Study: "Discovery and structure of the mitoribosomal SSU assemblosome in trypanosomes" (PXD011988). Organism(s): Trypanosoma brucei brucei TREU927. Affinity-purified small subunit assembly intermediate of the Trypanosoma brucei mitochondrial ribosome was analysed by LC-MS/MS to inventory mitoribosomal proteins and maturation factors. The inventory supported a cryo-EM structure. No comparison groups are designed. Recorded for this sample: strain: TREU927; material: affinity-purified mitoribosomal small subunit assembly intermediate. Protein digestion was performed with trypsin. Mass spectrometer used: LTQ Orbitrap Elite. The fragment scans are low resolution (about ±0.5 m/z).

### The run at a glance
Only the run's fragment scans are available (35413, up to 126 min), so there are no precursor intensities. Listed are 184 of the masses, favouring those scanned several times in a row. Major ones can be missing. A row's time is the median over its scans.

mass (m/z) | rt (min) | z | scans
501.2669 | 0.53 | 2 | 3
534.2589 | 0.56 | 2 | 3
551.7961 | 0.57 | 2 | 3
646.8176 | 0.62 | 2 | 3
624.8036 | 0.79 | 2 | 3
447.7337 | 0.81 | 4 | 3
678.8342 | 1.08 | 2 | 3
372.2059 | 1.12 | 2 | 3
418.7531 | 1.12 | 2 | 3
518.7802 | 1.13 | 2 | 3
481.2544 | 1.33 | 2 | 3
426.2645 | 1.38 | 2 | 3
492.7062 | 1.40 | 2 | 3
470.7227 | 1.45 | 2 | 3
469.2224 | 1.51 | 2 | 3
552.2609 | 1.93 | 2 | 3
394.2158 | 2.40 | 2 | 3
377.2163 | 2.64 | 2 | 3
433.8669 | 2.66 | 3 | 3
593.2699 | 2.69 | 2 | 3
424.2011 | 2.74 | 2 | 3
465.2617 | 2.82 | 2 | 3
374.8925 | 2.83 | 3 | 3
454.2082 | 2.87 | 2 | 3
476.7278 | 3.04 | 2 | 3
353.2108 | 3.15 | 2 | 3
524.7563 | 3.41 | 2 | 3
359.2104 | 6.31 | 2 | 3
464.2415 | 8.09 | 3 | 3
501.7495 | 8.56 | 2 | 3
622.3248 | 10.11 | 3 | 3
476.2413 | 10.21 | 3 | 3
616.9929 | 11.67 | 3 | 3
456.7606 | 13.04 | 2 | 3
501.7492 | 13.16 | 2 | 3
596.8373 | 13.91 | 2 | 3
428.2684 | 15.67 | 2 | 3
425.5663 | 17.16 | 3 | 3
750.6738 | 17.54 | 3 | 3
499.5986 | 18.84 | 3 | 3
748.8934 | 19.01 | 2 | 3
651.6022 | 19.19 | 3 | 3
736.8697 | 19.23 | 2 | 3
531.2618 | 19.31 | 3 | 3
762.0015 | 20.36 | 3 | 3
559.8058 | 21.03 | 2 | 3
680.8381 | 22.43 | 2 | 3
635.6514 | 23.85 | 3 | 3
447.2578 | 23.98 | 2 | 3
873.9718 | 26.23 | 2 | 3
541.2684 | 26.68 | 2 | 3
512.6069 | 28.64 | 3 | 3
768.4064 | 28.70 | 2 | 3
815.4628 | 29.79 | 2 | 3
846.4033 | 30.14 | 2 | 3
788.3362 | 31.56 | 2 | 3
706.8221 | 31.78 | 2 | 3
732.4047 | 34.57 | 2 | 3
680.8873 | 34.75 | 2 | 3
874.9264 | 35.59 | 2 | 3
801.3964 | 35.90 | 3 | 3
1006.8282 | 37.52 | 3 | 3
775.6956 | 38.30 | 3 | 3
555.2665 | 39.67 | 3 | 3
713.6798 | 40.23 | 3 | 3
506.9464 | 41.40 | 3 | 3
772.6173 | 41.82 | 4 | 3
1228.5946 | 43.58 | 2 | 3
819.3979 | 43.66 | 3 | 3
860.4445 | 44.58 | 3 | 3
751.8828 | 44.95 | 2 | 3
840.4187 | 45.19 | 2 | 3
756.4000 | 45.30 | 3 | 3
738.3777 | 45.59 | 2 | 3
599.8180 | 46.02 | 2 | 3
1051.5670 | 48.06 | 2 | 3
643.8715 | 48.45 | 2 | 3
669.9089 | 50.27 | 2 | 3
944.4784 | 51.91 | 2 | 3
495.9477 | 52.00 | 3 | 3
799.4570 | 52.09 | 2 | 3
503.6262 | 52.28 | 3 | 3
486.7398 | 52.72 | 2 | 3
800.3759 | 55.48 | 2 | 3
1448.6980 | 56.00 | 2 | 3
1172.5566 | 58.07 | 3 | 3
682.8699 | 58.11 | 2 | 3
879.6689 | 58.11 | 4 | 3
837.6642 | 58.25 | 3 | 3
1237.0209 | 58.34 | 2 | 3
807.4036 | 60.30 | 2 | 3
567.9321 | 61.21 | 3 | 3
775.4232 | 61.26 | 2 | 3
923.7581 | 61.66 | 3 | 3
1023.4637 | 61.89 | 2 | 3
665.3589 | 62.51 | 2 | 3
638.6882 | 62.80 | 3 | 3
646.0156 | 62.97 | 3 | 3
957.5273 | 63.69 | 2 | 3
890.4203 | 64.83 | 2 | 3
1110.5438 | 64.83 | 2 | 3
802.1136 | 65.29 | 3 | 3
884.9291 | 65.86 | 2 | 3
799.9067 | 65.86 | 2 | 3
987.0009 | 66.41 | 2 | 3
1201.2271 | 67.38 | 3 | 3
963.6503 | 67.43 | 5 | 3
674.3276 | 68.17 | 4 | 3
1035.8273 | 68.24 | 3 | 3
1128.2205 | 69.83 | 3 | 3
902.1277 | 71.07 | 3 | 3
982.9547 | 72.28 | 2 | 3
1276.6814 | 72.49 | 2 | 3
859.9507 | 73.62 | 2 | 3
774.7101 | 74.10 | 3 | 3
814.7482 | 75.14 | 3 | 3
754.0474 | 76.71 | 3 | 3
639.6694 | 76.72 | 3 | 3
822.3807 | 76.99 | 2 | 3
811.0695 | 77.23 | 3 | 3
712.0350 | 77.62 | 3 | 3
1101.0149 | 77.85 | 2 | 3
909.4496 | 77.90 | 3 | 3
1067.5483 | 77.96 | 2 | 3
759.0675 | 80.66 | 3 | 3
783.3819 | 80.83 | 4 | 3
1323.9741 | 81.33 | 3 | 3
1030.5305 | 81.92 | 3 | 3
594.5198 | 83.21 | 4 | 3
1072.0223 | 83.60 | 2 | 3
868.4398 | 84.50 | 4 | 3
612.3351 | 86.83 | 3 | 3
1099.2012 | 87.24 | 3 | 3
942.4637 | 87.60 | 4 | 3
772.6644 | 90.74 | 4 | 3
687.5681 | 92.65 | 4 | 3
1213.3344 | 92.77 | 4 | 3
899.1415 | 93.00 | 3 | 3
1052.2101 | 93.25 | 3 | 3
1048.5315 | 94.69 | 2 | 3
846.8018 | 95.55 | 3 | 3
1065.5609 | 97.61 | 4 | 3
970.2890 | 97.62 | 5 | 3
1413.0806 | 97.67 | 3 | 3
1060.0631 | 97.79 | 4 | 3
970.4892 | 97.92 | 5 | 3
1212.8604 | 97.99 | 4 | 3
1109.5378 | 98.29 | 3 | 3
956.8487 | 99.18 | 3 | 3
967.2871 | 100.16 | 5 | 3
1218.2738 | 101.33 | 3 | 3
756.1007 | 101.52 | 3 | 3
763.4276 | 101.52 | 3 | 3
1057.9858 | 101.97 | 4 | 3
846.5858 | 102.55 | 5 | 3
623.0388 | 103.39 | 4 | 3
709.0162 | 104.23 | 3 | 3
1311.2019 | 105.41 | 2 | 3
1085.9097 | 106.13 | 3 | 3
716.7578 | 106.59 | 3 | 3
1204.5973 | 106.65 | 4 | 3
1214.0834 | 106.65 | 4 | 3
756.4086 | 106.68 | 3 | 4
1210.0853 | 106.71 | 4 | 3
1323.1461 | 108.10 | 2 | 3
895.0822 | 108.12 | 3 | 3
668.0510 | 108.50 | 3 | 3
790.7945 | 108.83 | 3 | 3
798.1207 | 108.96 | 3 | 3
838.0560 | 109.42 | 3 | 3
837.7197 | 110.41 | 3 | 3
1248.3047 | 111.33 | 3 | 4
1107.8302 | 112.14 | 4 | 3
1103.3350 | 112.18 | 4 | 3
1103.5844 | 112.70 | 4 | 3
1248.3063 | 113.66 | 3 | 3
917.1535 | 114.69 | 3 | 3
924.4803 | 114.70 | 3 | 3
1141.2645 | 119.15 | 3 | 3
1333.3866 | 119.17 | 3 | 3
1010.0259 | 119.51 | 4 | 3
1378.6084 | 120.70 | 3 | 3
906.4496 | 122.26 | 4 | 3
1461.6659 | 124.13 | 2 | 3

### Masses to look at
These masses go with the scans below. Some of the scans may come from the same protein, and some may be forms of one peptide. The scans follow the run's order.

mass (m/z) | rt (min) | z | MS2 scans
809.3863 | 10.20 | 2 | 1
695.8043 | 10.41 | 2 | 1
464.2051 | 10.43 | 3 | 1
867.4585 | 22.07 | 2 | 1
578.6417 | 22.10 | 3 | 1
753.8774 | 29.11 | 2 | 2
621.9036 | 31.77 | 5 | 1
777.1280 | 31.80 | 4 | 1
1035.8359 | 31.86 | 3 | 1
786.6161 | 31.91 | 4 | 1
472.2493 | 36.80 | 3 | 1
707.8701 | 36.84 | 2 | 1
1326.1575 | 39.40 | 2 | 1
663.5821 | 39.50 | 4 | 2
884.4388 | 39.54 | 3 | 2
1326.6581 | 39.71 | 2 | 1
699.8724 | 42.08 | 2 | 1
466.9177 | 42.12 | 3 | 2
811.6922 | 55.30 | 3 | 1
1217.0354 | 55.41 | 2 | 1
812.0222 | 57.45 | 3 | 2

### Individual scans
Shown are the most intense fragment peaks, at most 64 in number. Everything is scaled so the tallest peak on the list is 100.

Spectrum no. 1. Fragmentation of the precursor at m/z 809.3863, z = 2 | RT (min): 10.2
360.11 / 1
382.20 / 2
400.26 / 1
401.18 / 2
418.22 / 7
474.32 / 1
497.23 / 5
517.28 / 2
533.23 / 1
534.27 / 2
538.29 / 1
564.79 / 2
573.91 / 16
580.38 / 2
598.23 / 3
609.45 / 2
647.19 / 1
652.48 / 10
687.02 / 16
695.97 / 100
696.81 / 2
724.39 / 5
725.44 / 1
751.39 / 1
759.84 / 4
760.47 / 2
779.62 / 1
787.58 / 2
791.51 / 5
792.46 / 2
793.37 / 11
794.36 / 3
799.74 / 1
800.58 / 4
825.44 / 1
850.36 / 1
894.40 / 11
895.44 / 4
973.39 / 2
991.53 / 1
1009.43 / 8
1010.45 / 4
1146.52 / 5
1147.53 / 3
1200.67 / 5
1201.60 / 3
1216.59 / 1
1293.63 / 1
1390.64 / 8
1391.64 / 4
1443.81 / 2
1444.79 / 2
Plausible peptides:
1) VKPFHDTPYDQDR: 99%
From: Uncharacterized protein (Tb11.01.1600, Q383U6)
Fragment ions:
  401.18 y3-NH3
  418.22 y3
  533.23 y4
  564.79 y9-H2O++
  573.91 y9++
  687.02 y11-H2O++
  695.97 y11++
  724.39 b6
  725.44 b6 iso1
  759.84 y12++
  793.37 y6
  794.36 y6 iso1
  800.58 p-H2O++
  825.44 b7
  894.40 y7
  895.44 y7 iso1
  1009.43 y8
  1010.45 y8 iso1
  1146.52 y9
  1147.53 y9 iso1
  1200.67 b10
  1201.60 b10 iso1
  1390.64 y11
  1391.64 y11 iso1

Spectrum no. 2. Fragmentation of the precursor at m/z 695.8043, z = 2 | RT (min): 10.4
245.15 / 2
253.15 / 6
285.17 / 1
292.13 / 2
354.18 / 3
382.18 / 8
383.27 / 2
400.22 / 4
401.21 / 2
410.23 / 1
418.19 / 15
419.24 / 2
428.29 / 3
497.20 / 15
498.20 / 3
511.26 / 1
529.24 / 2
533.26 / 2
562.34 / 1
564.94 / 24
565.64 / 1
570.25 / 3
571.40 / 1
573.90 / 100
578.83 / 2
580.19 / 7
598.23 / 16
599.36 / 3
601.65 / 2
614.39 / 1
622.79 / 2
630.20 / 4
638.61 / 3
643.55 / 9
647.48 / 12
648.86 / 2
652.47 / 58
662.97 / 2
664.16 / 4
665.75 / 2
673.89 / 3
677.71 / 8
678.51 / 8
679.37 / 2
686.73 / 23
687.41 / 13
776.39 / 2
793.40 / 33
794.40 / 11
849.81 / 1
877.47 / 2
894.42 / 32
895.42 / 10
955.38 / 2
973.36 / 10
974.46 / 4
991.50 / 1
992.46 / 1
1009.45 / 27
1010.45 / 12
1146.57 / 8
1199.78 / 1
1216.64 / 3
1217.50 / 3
Compared with scan 1, the neutral mass is about 227.16 Da lighter. Shared peaks include scan 1's y3, y4, y6, y7, y8, y9 and y9++. Moved by the same mass: scan 1's b6 to 497.20 (b4 here), b7 to 598.23 (b5 here), b10 to 973.36 (b8 here).
Plausible peptides:
1) PFHDTPYDQDR: 99%
From: Uncharacterized protein (Tb11.01.1600, Q383U6)
Fragment ions:
  245.15 b2
  354.18 a3
  382.18 b3
  383.27 b3 iso1
  400.22 y3-H2O
  418.19 y3
  419.24 y3 iso1
  497.20 b4
  498.20 b4 iso1
  533.26 y4
  564.94 y9-H2O++
  570.25 a5
  573.90 y9++
  580.19 b5-H2O
  598.23 b5
  599.36 b5 iso1
  647.48 y10++
  686.73 p-H2O++
  793.40 y6
  794.40 y6 iso1
  877.47 y7-NH3
  894.42 y7
  895.42 y7 iso1
  955.38 b8-H2O
  973.36 b8
  974.46 b8 iso1
  1009.45 y8
  1010.45 y8 iso1
  1146.57 y9
  1216.64 b10

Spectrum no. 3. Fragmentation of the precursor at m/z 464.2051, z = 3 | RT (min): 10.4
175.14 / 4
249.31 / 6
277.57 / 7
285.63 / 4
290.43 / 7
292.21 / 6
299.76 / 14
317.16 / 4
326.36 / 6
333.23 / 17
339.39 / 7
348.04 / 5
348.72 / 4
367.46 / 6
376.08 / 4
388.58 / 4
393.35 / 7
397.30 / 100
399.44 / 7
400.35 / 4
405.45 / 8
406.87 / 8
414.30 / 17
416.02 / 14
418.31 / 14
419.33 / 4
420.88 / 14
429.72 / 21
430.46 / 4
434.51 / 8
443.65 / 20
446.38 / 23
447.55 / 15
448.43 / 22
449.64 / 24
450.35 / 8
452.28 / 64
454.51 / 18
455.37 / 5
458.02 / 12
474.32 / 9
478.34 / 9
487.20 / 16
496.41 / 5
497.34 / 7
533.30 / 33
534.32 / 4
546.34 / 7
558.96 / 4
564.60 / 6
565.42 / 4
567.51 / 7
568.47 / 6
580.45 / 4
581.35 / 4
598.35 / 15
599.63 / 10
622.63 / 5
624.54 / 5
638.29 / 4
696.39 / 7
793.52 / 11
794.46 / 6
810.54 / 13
The same neutral mass as scan 2, in a different charge state and at about the same time. The peaks in common include scan 2's b4, b5, y3, y4 and y6.
Plausible peptides:
1) PFHDTPYDQDR: 99%
From: Uncharacterized protein (Tb11.01.1600, Q383U6)
Fragment ions:
  175.14 y1
  299.76 b5++
  397.30 y6++
  418.31 y3
  419.33 y3 iso1
  420.88 b7-H2O++
  429.72 b7++
  478.34 b8-H2O++
  487.20 b8++
  497.34 b4
  533.30 y4
  534.32 y4 iso1
  598.35 b5
  696.39 y5
  793.52 y6
  794.46 y6 iso1

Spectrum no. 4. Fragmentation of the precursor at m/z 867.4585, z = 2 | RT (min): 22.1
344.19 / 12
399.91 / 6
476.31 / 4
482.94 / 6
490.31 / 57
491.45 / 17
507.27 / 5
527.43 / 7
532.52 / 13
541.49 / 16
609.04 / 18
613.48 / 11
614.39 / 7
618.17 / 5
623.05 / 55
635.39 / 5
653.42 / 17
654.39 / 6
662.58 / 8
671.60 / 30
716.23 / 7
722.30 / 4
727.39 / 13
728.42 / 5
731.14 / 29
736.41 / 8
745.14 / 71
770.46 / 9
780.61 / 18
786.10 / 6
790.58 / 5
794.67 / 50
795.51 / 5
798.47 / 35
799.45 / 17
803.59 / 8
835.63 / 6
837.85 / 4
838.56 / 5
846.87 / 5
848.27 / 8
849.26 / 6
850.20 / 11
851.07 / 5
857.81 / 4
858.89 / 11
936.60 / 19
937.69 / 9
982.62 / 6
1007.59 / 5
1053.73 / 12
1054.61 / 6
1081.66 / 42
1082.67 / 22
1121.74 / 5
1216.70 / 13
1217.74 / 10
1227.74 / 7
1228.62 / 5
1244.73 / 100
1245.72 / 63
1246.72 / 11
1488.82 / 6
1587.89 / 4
Plausible peptides:
1) RGVYHNAPSVYPFVK: 99%
From: Uncharacterized protein (Tb11.01.1600, Q383U6)
Fragment ions:
  476.31 b4
  490.31 y4
  491.45 y4 iso1
  532.52 b10-H2O++
  541.49 b10++
  613.48 b5
  623.05 b11++
  635.39 y5-H2O
  653.42 y5
  654.39 y5 iso1
  671.60 b12++
  727.39 b6
  728.42 b6 iso1
  745.14 b13++
  770.46 a7
  794.67 b14++
  798.47 b7
  799.45 b7 iso1
  936.60 y8
  937.69 y8 iso1
  982.62 b9
  1007.59 y9
  1053.73 a10
  1081.66 b10
  1082.67 b10 iso1
  1121.74 y10
  1216.70 a11
  1227.74 b11-NH3
  1228.62 b11-NH3 iso1
  1244.73 b11
  1245.72 b11 iso1
  1488.82 b13
  1587.89 b14

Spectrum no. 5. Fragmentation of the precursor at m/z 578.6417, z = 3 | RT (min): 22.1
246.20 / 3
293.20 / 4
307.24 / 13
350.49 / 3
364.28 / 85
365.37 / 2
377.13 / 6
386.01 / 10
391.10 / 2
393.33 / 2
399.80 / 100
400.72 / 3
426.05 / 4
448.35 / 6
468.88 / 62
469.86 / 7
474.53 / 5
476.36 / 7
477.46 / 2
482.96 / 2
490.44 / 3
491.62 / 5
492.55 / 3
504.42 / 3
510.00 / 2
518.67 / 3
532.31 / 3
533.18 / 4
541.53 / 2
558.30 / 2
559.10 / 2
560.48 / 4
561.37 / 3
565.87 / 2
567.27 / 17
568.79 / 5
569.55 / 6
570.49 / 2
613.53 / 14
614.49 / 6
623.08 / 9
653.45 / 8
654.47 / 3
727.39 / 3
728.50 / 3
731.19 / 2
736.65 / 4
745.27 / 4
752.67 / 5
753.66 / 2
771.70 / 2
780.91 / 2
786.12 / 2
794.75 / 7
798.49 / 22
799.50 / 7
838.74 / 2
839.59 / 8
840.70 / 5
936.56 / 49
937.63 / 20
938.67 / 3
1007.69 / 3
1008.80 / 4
The same neutral mass as scan 4, at another charge and at about the same time. The peaks in common include scan 4's b5, b6, b7, b11++, y4, y5, y8 and y9.
Plausible peptides:
1) RGVYHNAPSVYPFVK: 99%
From: Uncharacterized protein (Tb11.01.1600, Q383U6)
Fragment ions:
  307.24 b5++
  364.28 b6++
  393.33 y3
  399.80 b7++
  468.88 y8++
  476.36 b4
  477.46 b4 iso1
  490.44 y4
  504.42 y9++
  613.53 b5
  614.49 b5 iso1
  623.08 b11++
  653.45 y5
  654.47 y5 iso1
  727.39 b6
  798.49 b7
  799.50 b7 iso1
  839.59 y7
  840.70 y7 iso1
  936.56 y8
  937.63 y8 iso1
  1007.69 y9

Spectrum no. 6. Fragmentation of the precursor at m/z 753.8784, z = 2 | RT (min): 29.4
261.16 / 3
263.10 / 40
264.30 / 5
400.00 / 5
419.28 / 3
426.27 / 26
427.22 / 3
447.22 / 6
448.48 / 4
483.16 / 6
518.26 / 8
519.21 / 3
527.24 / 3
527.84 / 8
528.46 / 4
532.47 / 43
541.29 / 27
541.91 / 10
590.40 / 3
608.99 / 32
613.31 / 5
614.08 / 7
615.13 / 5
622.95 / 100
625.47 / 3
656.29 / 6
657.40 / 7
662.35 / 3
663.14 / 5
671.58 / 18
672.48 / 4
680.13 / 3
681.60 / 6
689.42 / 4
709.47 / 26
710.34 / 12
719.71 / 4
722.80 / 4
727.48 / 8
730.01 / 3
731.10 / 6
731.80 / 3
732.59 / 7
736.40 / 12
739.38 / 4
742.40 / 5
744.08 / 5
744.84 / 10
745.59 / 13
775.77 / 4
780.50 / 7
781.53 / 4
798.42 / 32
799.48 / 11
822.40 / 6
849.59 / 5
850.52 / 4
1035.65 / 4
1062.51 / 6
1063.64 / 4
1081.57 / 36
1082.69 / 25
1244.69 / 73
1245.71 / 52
Against scan 4, this peptide measures about 227.16 Da lighter. Recurring here: that scan's b5, b6, b7, b10, b10++, b11, b11++ and b12++. Shifted by that mass: scan 4's y4 to 263.10 (y2 here), y5 to 426.27 (y3 here), y8 to 709.47 (y6 here).
Plausible peptides:
1) RGVYHNAPSVYPF: 99%
From: Uncharacterized protein (Tb11.01.1600, Q383U6)
Fragment ions:
  263.10 y2
  426.27 y3
  427.22 y3 iso1
  541.29 b10++
  613.31 b5
  622.95 b11++
  671.58 b12++
  709.47 y6
  710.34 y6 iso1
  727.48 b6
  744.84 p-H2O++
  798.42 b7
  799.48 b7 iso1
  1081.57 b10
  1082.69 b10 iso1
  1244.69 b11
  1245.71 b11 iso1

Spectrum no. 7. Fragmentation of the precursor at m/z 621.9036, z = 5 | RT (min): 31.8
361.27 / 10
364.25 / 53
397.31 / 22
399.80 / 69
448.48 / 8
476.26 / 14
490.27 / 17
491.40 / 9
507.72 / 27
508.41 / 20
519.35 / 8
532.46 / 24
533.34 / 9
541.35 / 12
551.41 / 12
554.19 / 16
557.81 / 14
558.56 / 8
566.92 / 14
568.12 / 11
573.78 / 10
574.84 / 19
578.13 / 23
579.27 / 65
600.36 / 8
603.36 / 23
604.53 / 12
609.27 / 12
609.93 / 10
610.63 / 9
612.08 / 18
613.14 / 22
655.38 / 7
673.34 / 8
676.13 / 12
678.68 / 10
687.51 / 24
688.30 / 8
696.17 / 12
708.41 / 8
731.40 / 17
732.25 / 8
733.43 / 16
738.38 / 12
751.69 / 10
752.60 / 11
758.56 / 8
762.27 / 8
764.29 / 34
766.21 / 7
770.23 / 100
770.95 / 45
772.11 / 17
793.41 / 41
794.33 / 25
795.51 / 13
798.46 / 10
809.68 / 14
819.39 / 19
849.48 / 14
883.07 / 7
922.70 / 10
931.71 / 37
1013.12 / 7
Relative to scan 5, this peptide measures about 1371.58 Da heavier. Shared peaks include scan 5's b4, b6++, b7 and b7++.
Plausible peptides:
1) RGVYHNAPSVYPFVKPFHDTPYDQDR: 99%
From: Uncharacterized protein (Tb11.01.1600, Q383U6)
Fragment ions:
  364.25 b6++
  399.80 b7++
  476.26 b4
  541.35 b10++
  696.17 y5
  770.23 y19+++
  793.41 y6
  794.33 y6 iso1
  798.46 b7
  809.68 y13++
  883.07 y14++
  931.71 y15++
  1013.12 y16++

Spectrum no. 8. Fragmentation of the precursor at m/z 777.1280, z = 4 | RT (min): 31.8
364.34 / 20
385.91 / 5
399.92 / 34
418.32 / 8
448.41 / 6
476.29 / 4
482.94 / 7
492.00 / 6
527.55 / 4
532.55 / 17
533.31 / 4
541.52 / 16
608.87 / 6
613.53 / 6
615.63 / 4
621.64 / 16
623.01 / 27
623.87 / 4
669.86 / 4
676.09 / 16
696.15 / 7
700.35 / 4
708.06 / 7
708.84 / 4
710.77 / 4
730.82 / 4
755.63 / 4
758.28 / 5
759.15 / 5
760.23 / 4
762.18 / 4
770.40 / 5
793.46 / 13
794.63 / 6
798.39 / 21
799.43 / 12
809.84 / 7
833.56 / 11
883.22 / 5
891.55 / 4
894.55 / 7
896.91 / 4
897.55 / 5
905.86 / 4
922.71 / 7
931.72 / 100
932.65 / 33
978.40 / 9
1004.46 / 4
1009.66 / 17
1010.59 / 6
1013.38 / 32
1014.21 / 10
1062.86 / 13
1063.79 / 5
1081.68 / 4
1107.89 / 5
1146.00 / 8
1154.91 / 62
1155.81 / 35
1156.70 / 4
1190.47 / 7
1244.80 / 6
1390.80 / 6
The same neutral mass as scan 7, at another charge and at about the same time. Recurring here: scan 7's b6++, b7, b7++, b10++, y6, y14++, y15++ and y16++.
Plausible peptides:
1) RGVYHNAPSVYPFVKPFHDTPYDQDR: 99%
From: Uncharacterized protein (Tb11.01.1600, Q383U6)
Fragment ions:
  364.34 b6++
  399.92 b7++
  418.32 y3
  476.29 b4
  532.55 b10-H2O++
  541.52 b10++
  613.53 b5
  621.64 y15+++
  623.01 b11++
  676.09 y16+++
  793.46 y6
  798.39 b7
  799.43 b7 iso1
  883.22 y14++
  894.55 y7
  931.72 y15++
  1009.66 y8
  1010.59 y8 iso1
  1013.38 y16++
  1062.86 y17++
  1081.68 b10
  1154.91 y19++
  1190.47 y20++
  1244.80 b11
  1390.80 y11

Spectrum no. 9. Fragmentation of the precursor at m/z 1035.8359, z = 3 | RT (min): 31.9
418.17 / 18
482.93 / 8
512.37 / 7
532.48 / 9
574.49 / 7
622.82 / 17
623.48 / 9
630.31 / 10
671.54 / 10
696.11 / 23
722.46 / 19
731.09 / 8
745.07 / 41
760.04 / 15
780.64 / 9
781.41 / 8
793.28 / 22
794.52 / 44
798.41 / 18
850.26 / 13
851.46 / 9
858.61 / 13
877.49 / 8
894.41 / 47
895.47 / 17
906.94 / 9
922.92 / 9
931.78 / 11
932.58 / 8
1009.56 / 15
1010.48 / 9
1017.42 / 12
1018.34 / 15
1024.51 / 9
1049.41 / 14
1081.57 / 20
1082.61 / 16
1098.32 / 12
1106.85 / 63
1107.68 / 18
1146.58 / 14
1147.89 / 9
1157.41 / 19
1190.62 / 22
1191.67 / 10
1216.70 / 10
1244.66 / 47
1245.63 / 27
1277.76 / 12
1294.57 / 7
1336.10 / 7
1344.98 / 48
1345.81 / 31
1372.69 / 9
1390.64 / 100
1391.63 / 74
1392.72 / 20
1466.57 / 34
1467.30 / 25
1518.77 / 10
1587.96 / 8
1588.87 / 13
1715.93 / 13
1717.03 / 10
Same neutral mass as scan 8, at another charge and at about the same time. Recurring here: that scan's b10, b11, b11++, y3, y6, y7, y8 and y11.
Plausible peptides:
1) RGVYHNAPSVYPFVKPFHDTPYDQDR: 99%
From: Uncharacterized protein (Tb11.01.1600, Q383U6)
Fragment ions:
  418.17 y3
  622.82 b11++
  671.54 b12++
  696.11 y11++ or y5
  745.07 b13++
  760.04 y12++
  793.28 y6
  794.52 b14++
  798.41 b7
  858.61 b15++ or b22+++
  894.41 y7
  906.94 b16++
  931.78 y15++ or y23+++
  1009.56 y8
  1010.48 y8 iso1
  1049.41 b18++
  1081.57 b10
  1082.61 b10 iso1
  1106.85 b19++
  1146.58 y9
  1157.41 b20++
  1244.66 b11
  1245.63 b11 iso1
  1344.98 b23++
  1372.69 y11-H2O
  1390.64 y11
  1391.63 y11 iso1
  1466.57 b25++
  1518.77 y12
  1587.96 b14
  1715.93 b15
  1717.03 b15 iso1

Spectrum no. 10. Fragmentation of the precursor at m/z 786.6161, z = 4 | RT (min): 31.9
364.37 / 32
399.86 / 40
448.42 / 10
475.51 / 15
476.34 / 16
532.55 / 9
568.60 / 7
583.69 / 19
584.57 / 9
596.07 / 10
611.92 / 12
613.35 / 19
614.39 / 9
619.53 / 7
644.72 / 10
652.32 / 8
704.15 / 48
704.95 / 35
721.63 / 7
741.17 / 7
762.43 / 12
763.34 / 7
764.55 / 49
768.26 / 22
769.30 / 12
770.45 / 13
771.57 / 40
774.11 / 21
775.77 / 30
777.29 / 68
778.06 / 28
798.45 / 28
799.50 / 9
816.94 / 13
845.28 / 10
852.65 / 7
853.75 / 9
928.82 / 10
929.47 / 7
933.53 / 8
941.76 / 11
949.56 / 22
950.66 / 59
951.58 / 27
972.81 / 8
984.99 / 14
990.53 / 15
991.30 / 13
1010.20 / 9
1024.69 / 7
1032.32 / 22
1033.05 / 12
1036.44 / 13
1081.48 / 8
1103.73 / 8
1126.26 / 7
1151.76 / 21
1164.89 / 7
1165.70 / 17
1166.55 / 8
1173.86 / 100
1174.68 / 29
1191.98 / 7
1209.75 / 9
Plausible peptides:
1) RGVYHNAPSVYPFVKPFHDTPYDQDR plus a calcium ion in place of two protons (+37.947 Da), site not determined: 40%
From: Uncharacterized protein (Tb11.01.1600, Q383U6), if the peptide is right
Fragment ions:
  364.37 b6++
  399.86 b7++
  476.34 b4
  613.35 b5
  614.39 b5 iso1
  721.63 y17+++
  798.45 b7
  799.50 b7 iso1
  816.94 b21+++
  950.66 y15++
  1032.32 y16++
  1173.86 y19++

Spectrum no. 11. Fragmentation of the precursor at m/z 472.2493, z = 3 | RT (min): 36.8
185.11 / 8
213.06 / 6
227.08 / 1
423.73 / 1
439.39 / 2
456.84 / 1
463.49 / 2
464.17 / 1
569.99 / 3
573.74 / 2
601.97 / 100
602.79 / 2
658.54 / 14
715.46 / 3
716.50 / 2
Plausible peptides:
1) VLGMM(ox)IQGVWHK: 50%
2) VLGM(ox)MIQGVWHK: 40%
The site of the modification is ambiguous.
From: Uncharacterized protein (Tb11.01.1600, Q383U6)
Fragment ions for the leading candidate:
  185.11 a2
  213.06 b2
  601.97 y10++
  658.54 y11++

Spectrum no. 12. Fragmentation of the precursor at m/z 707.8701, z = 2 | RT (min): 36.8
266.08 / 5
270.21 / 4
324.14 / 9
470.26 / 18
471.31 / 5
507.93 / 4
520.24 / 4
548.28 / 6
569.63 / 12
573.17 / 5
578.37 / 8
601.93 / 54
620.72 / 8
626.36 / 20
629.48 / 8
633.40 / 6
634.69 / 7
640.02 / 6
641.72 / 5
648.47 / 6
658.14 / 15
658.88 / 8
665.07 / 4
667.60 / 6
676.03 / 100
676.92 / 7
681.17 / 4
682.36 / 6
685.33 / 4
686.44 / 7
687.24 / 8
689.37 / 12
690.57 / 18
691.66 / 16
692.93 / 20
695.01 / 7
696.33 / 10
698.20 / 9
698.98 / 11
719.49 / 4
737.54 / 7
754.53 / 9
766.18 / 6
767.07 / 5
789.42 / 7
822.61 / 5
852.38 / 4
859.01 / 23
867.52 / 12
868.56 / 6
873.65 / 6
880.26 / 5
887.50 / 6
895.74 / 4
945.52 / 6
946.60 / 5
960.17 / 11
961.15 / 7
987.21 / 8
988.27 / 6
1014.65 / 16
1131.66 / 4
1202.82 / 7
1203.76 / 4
Plausible peptides:
1) VLGMM(ox)IQGVWHK: 98%
From: Uncharacterized protein (Tb11.01.1600, Q383U6)
Fragment ions:
  270.21 b3
  470.26 y3
  471.31 y3 iso1
  507.93 y8++
  520.24 a5
  548.28 b5
  569.63 y4
  601.93 y10++
  626.36 y5
  633.40 a6
  698.98 p-H2O++
  737.54 y6-NH3
  754.53 y6
  789.42 b7
  867.52 y7
  868.56 y7 iso1
  945.52 b9
  1014.65 y8
  1131.66 b10

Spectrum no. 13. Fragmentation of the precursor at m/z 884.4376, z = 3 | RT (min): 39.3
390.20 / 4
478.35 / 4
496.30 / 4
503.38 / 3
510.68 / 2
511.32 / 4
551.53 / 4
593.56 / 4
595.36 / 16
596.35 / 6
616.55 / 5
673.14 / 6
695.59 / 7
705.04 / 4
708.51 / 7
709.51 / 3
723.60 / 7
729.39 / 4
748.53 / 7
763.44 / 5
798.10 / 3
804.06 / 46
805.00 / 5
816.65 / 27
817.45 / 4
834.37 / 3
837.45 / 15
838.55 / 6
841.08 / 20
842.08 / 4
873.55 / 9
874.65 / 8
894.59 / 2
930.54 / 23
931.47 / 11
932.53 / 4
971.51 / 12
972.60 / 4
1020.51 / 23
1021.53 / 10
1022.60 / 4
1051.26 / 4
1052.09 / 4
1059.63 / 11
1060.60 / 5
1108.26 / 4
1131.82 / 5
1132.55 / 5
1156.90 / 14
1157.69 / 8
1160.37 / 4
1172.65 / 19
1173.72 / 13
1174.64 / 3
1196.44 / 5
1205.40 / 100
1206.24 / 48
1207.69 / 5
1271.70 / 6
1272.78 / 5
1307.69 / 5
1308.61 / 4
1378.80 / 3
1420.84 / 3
Plausible peptides:
1) GGKPPNPSVHPYLTGEPC(cam)PLYGWK: 99%
From: Uncharacterized protein (Tb11.01.1600, Q383U6)
Fragment ions:
  390.20 y3
  616.55 b12++
  673.14 b13++
  723.60 b14++
  763.44 y6
  804.06 y21+++
  816.65 b16++
  834.37 b9
  841.08 y14++
  971.51 b10
  972.60 b10 iso1
  1020.51 y8
  1021.53 y8 iso1
  1051.26 y18++
  1108.26 y19++
  1132.55 y9-NH3
  1156.90 y20++
  1160.37 b22++
  1205.40 y21++
  1307.69 y11
  1308.61 y11 iso1
  1420.84 y12

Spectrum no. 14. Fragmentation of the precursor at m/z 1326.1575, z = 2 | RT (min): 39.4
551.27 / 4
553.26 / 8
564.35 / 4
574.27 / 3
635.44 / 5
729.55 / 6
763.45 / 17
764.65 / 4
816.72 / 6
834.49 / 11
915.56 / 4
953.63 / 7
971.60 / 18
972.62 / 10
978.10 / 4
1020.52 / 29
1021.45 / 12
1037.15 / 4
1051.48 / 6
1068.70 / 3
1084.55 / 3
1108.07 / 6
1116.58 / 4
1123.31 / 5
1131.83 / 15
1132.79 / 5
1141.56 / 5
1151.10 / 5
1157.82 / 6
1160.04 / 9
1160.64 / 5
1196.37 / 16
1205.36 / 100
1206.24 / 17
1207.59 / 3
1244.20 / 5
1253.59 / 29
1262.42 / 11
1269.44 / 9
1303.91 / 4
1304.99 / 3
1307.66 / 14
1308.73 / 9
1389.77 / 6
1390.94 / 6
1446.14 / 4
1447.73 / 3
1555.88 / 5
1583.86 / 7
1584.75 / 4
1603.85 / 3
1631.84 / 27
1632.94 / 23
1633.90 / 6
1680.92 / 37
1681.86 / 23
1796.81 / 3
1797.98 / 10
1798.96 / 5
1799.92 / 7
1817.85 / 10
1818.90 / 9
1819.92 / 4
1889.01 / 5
The same neutral mass as scan 13, in a different charge state and at about the same time. Recurring here: scan 13's b9, b10, b22++, y6, y8, y11, y19++ and y21++.
Plausible peptides:
1) GGKPPNPSVHPYLTGEPC(cam)PLYGWK: 99%
From: Uncharacterized protein (Tb11.01.1600, Q383U6)
Fragment ions:
  551.27 b6
  553.26 y4
  763.45 y6
  834.49 b9
  953.63 b10-H2O
  971.60 b10
  972.62 b10 iso1
  1020.52 y8
  1021.45 y8 iso1
  1051.48 b11-NH3
  1068.70 b11
  1108.07 y19++
  1131.83 b21++
  1160.04 b22++
  1196.37 y21-H2O++
  1205.36 y21++
  1253.59 b23++
  1269.44 y22++
  1307.66 y11
  1308.73 y11 iso1
  1583.86 y13
  1584.75 y13 iso1
  1603.85 a16
  1631.84 b16
  1632.94 b16 iso1
  1680.92 y14
  1681.86 y14 iso1
  1799.92 y15-H2O
  1817.85 y15
  1818.90 y15 iso1
  1889.01 b18

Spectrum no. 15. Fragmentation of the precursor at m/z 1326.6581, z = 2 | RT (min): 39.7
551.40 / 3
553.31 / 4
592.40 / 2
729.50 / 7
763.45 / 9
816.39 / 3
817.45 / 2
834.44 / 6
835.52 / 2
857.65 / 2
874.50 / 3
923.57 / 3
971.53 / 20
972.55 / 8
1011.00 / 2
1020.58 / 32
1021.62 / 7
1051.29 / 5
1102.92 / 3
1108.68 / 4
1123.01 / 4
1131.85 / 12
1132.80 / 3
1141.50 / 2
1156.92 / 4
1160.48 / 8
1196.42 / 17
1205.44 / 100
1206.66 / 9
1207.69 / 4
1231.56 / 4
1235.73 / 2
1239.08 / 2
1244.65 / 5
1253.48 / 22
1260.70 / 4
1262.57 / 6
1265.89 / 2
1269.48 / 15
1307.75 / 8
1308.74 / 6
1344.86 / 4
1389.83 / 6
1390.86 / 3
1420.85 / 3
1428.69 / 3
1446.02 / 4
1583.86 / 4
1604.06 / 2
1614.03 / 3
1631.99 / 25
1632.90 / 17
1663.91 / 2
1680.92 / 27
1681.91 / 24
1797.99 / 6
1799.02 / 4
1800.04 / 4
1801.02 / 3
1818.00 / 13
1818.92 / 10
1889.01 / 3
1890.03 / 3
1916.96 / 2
Plausible peptides:
1) GGKPPNPSVHPYLTGEPC(cam)PLYGWK at M+1: 99%
From: Uncharacterized protein (Tb11.01.1600, Q383U6)
Fragment ions:
  551.40 b6
  553.31 y4
  763.45 y6
  834.44 b9
  835.52 b9 iso1
  923.57 y7
  971.53 b10
  972.55 b10 iso1
  1020.58 y8
  1021.62 y8 iso1
  1051.29 y18++
  1131.85 b21++
  1160.48 b22++
  1196.42 y21-H2O++
  1205.44 y21++
  1231.56 b12
  1253.48 b23++
  1269.48 y22++
  1307.75 y11
  1308.74 y11 iso1
  1344.86 b13
  1420.85 y12
  1428.69 b14-NH3
  1446.02 b14
  1583.86 y13
  1614.03 b16-H2O
  1631.99 b16
  1632.90 b16 iso1
  1663.91 y14-NH3
  1680.92 y14
  1681.91 y14 iso1
  1818.00 y15
  1818.92 y15 iso1
  1889.01 b18
  1890.03 b18 iso1
  1916.96 y16

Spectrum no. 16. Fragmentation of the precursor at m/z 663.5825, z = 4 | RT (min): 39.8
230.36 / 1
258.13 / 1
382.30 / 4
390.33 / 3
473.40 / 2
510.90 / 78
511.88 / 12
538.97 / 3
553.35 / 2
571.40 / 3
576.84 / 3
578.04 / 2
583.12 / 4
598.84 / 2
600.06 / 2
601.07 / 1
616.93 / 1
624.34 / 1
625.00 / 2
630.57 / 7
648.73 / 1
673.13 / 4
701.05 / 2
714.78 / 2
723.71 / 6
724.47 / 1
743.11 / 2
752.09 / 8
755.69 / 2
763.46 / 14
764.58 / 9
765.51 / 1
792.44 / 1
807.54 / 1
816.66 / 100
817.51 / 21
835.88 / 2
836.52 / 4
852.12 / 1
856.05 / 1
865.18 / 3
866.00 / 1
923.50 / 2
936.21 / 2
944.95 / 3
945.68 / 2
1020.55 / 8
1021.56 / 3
Same neutral mass as scan 13, at another charge and at about the same time. The peaks in common include scan 13's b13++, b14++, b16++, y3, y6 and y8.
Plausible peptides:
1) GGKPPNPSVHPYLTGEPC(cam)PLYGWK: 99%
From: Uncharacterized protein (Tb11.01.1600, Q383U6)
Fragment ions:
  382.30 y6++
  390.33 y3
  510.90 y8++
  673.13 b13++
  723.71 b14++
  743.11 b15-H2O++
  752.09 b15++
  763.46 y6
  764.58 y6 iso1
  816.66 b16++
  865.18 b17++
  944.95 b18++
  1020.55 y8
  1021.56 y8 iso1

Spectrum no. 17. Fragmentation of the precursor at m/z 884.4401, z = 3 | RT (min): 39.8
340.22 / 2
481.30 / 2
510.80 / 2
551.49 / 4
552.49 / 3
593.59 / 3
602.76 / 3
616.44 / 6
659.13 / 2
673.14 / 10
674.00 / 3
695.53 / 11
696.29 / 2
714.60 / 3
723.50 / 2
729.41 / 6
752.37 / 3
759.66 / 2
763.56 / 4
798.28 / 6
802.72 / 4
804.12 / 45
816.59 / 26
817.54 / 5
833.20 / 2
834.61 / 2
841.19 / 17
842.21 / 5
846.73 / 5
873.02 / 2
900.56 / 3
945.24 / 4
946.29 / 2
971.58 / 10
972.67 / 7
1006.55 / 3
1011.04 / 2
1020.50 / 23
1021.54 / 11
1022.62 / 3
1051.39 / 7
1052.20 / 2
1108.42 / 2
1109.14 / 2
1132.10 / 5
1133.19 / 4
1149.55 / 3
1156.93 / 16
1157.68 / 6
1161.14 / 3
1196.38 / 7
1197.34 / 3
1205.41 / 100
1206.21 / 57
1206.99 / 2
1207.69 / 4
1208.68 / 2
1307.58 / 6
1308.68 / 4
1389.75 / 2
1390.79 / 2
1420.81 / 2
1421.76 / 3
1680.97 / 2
Same neutral mass as scan 14, in a different charge state and at about the same time. Shared peaks include that scan's b6, b9, b10, y6, y8, y11, y14 and y21++.
Plausible peptides:
1) GGKPPNPSVHPYLTGEPC(cam)PLYGWK: 99%
From: Uncharacterized protein (Tb11.01.1600, Q383U6)
Fragment ions:
  340.22 b4
  551.49 b6
  616.44 b12++
  673.14 b13++
  723.50 b14++
  763.56 y6
  804.12 y21+++
  816.59 b16++
  834.61 b9
  841.19 y14++
  945.24 b18++
  971.58 b10
  972.67 b10 iso1
  1020.50 y8
  1021.54 y8 iso1
  1149.55 y9
  1156.93 y20++
  1205.41 y21++
  1307.58 y11
  1308.68 y11 iso1
  1420.81 y12
  1680.97 y14

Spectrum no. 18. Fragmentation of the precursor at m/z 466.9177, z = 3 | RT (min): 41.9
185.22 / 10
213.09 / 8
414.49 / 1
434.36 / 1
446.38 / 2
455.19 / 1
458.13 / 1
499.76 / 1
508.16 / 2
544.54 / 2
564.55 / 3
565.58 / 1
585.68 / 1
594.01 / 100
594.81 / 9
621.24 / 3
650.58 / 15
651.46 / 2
Plausible peptides:
1) VLGMMIQGVWHK: 90%
From: Uncharacterized protein (Tb11.01.1600, Q383U6)
Fragment ions:
  185.22 a2
  213.09 b2
  594.01 y10++
  650.58 y11++

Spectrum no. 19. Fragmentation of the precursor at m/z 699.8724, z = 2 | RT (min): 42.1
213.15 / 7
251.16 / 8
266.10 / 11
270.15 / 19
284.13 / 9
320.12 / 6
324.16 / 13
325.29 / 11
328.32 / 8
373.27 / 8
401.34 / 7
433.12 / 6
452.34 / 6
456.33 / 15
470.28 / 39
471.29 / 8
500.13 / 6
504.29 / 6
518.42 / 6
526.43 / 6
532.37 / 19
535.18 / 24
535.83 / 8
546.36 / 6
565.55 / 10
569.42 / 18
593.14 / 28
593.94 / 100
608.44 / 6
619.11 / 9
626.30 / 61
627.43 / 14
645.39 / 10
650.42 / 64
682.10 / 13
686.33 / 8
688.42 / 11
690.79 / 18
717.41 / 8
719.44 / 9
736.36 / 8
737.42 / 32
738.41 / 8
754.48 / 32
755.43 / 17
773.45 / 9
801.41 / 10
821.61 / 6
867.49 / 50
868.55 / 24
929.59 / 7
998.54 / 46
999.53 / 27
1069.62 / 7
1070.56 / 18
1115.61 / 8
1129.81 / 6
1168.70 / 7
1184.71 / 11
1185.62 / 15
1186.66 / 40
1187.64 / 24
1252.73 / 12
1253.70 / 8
The same neutral mass as scan 18, in a different charge state and at about the same time. Recurring here: scan 18's b2, y10++ and y11++.
Plausible peptides:
1) VLGMMIQGVWHK: 99%
From: Uncharacterized protein (Tb11.01.1600, Q383U6)
Fragment ions:
  213.15 b2
  266.10 y2-H2O
  270.15 b3
  284.13 y2
  373.27 a4
  401.34 b4
  452.34 y3-H2O
  470.28 y3
  471.29 y3 iso1
  504.29 a5
  532.37 b5
  565.55 y9++
  569.42 y4
  593.94 y10++
  608.44 y5-H2O
  626.30 y5
  627.43 y5 iso1
  645.39 b6
  650.42 y11++
  690.79 p-H2O++
  736.36 y6-H2O
  737.42 y6-NH3
  738.41 y6-NH3 iso1
  754.48 y6
  773.45 b7
  867.49 y7
  868.55 y7 iso1
  929.59 b9
  998.54 y8
  999.53 y8 iso1
  1115.61 b10
  1168.70 y10-H2O
  1186.66 y10
  1187.64 y10 iso1
  1252.73 b11
  1253.70 b11 iso1

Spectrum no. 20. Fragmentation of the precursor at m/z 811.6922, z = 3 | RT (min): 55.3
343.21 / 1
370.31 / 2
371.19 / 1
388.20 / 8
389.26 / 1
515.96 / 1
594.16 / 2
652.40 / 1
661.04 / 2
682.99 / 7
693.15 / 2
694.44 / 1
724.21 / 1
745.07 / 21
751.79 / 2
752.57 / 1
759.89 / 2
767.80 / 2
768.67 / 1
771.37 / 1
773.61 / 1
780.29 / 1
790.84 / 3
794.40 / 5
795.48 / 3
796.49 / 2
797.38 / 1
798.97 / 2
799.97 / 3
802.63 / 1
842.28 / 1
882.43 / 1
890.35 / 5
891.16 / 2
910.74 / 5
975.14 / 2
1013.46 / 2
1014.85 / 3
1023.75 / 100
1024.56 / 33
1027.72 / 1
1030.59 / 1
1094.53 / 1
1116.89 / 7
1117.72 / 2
Plausible peptides:
1) NSWPEWMDNGADGTGYGIGLHR: 90%
From: Uncharacterized protein (Tb11.01.1600, Q383U6)
Fragment ions:
  388.20 b3
  389.26 b3 iso1
  745.07 y20+++
  975.14 y18++
  1023.75 y19++
  1116.89 y20++

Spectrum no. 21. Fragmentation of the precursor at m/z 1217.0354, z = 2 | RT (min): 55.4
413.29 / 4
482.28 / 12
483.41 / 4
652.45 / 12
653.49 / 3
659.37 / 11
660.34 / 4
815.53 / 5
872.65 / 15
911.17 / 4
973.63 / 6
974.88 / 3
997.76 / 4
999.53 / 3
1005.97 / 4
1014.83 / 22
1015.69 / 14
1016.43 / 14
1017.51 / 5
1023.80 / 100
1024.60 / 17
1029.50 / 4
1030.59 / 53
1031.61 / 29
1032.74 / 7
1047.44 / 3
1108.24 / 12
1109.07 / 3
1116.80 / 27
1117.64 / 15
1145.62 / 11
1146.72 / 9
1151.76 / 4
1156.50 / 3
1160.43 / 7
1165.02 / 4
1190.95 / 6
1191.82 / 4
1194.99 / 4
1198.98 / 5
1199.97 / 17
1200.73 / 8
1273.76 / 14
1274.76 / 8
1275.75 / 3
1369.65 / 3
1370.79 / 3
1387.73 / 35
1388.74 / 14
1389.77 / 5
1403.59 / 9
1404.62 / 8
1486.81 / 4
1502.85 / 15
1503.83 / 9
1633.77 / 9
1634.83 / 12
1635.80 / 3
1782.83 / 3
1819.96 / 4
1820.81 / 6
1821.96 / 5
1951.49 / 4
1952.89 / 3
Plausible peptides:
1) NSWPEWMDNGADGTGYGIGLHR: 99%
From: Uncharacterized protein (Tb11.01.1600, Q383U6)
Fragment ions:
  482.28 y4
  483.41 y4 iso1
  652.45 y6
  653.49 y6 iso1
  815.53 y7
  872.65 y8
  973.63 y9
  1023.80 y19++
  1029.50 b8-NH3
  1030.59 y10
  1031.61 y10 iso1
  1116.80 y20++
  1145.62 y11
  1146.72 y11 iso1
  1160.43 b9
  1273.76 y13
  1274.76 y13 iso1
  1369.65 y14-H2O
  1370.79 y14-NH3
  1387.73 y14
  1388.74 y14 iso1
  1403.59 b12
  1404.62 b12 iso1
  1502.85 y15
  1503.83 y15 iso1
  1633.77 y16
  1819.96 y17
  1820.81 b17-H2O
  1821.96 b17-H2O iso1

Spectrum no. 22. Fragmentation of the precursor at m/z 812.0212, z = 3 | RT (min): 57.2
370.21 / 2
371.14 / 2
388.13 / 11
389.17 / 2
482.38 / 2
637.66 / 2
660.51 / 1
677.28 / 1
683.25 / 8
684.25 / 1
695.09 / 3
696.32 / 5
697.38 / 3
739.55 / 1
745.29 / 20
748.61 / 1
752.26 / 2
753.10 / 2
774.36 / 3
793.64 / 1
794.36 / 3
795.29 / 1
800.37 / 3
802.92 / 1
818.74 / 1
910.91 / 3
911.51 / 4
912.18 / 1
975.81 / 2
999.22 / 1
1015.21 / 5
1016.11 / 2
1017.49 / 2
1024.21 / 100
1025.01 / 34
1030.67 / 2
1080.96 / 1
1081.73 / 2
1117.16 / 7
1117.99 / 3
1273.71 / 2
Compared with scan 20, this peptide measures about 0.99 Da heavier. Shared peaks include that scan's b3, y19++, y20++ and y20+++.
Plausible peptides:
1) NSWPEWMDN(deam)GADGTGYGIGLHR: 85%
From: Uncharacterized protein (Tb11.01.1600, Q383U6)
Fragment ions:
  370.21 b3-H2O
  371.14 b3-NH3
  388.13 b3
  389.17 b3 iso1
  683.25 y19+++
  695.09 y14++
  745.29 y20+++
  752.26 y15++
  774.36 y21+++
  800.37 b6
  910.91 y17++
  975.81 y18++
  1015.21 y19-H2O++
  1024.21 y19++
  1117.16 y20++

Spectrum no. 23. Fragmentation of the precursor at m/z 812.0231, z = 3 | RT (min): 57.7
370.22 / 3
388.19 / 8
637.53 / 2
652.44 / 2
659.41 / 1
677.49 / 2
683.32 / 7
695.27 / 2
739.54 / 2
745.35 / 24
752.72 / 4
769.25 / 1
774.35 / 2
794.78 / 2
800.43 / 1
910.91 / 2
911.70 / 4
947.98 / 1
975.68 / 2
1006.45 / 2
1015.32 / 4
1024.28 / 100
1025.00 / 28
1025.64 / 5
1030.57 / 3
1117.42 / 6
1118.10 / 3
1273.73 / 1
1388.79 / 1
Plausible peptides:
1) NSWPEWMDN(deam)GADGTGYGIGLHR: 40%
From: Uncharacterized protein (Tb11.01.1600, Q383U6), if the peptide is right
Fragment ions:
  370.22 b3-H2O
  388.19 b3
  652.44 y6
  683.32 y19+++
  695.27 y14++
  745.35 y20+++
  752.72 y15++
  774.35 y21+++
  800.43 b6
  910.91 y17++
  1024.28 y19++
  1030.57 y10
  1117.42 y20++
  1273.73 y13
  1388.79 y14

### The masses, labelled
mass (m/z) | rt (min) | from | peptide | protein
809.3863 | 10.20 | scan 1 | VKPFHDTPYDQDR | Uncharacterized protein (Q383U6)
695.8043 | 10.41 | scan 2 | PFHDTPYDQDR | Uncharacterized protein (Q383U6)
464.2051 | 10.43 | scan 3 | PFHDTPYDQDR | Uncharacterized protein (Q383U6)
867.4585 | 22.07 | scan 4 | RGVYHNAPSVYPFVK | Uncharacterized protein (Q383U6)
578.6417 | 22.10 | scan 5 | RGVYHNAPSVYPFVK | Uncharacterized protein (Q383U6)
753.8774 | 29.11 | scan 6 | RGVYHNAPSVYPF | Uncharacterized protein (Q383U6)
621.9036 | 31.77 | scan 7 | RGVYHNAPSVYPFVKPFHDTPYDQDR | Uncharacterized protein (Q383U6)
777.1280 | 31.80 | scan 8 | RGVYHNAPSVYPFVKPFHDTPYDQDR | Uncharacterized protein (Q383U6)
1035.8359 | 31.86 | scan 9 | RGVYHNAPSVYPFVKPFHDTPYDQDR | Uncharacterized protein (Q383U6)
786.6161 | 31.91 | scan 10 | RGVYHNAPSVYPFVKPFHDTPYDQDR + a calcium ion in place of two protons (+37.947 Da) (site open) (only a guess) | Uncharacterized protein (Q383U6), if the peptide is right
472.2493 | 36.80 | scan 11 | VLGMM(ox)IQGVWHK (site uncertain) | Uncharacterized protein (Q383U6)
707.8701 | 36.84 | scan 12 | VLGMM(ox)IQGVWHK | Uncharacterized protein (Q383U6)
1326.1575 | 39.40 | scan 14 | GGKPPNPSVHPYLTGEPC(cam)PLYGWK | Uncharacterized protein (Q383U6)
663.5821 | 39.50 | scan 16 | GGKPPNPSVHPYLTGEPC(cam)PLYGWK | Uncharacterized protein (Q383U6)
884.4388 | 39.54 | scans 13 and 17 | GGKPPNPSVHPYLTGEPC(cam)PLYGWK | Uncharacterized protein (Q383U6)
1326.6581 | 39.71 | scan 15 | GGKPPNPSVHPYLTGEPC(cam)PLYGWK at M+1 | Uncharacterized protein (Q383U6)
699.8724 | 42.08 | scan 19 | VLGMMIQGVWHK | Uncharacterized protein (Q383U6)
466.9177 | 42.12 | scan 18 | VLGMMIQGVWHK | Uncharacterized protein (Q383U6)
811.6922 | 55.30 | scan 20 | NSWPEWMDNGADGTGYGIGLHR | Uncharacterized protein (Q383U6)
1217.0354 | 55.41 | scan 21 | NSWPEWMDNGADGTGYGIGLHR | Uncharacterized protein (Q383U6)
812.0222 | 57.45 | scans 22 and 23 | NSWPEWMDN(deam)GADGTGYGIGLHR | Uncharacterized protein (Q383U6)

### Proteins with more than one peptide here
- Scans 1, 2, 3, 4, 5, 6, 7, 8, 9, 11, 12, 13, 14, 15, 16, 17, 18, 19, 20, 21 and 22: 8 peptides of Uncharacterized protein (Tb11.01.1600, Q383U6). These scans cover residues 10-35, 48-69, 90-101 and 110-133 of its 197 residues. Scans 10 and 23 may belong here too.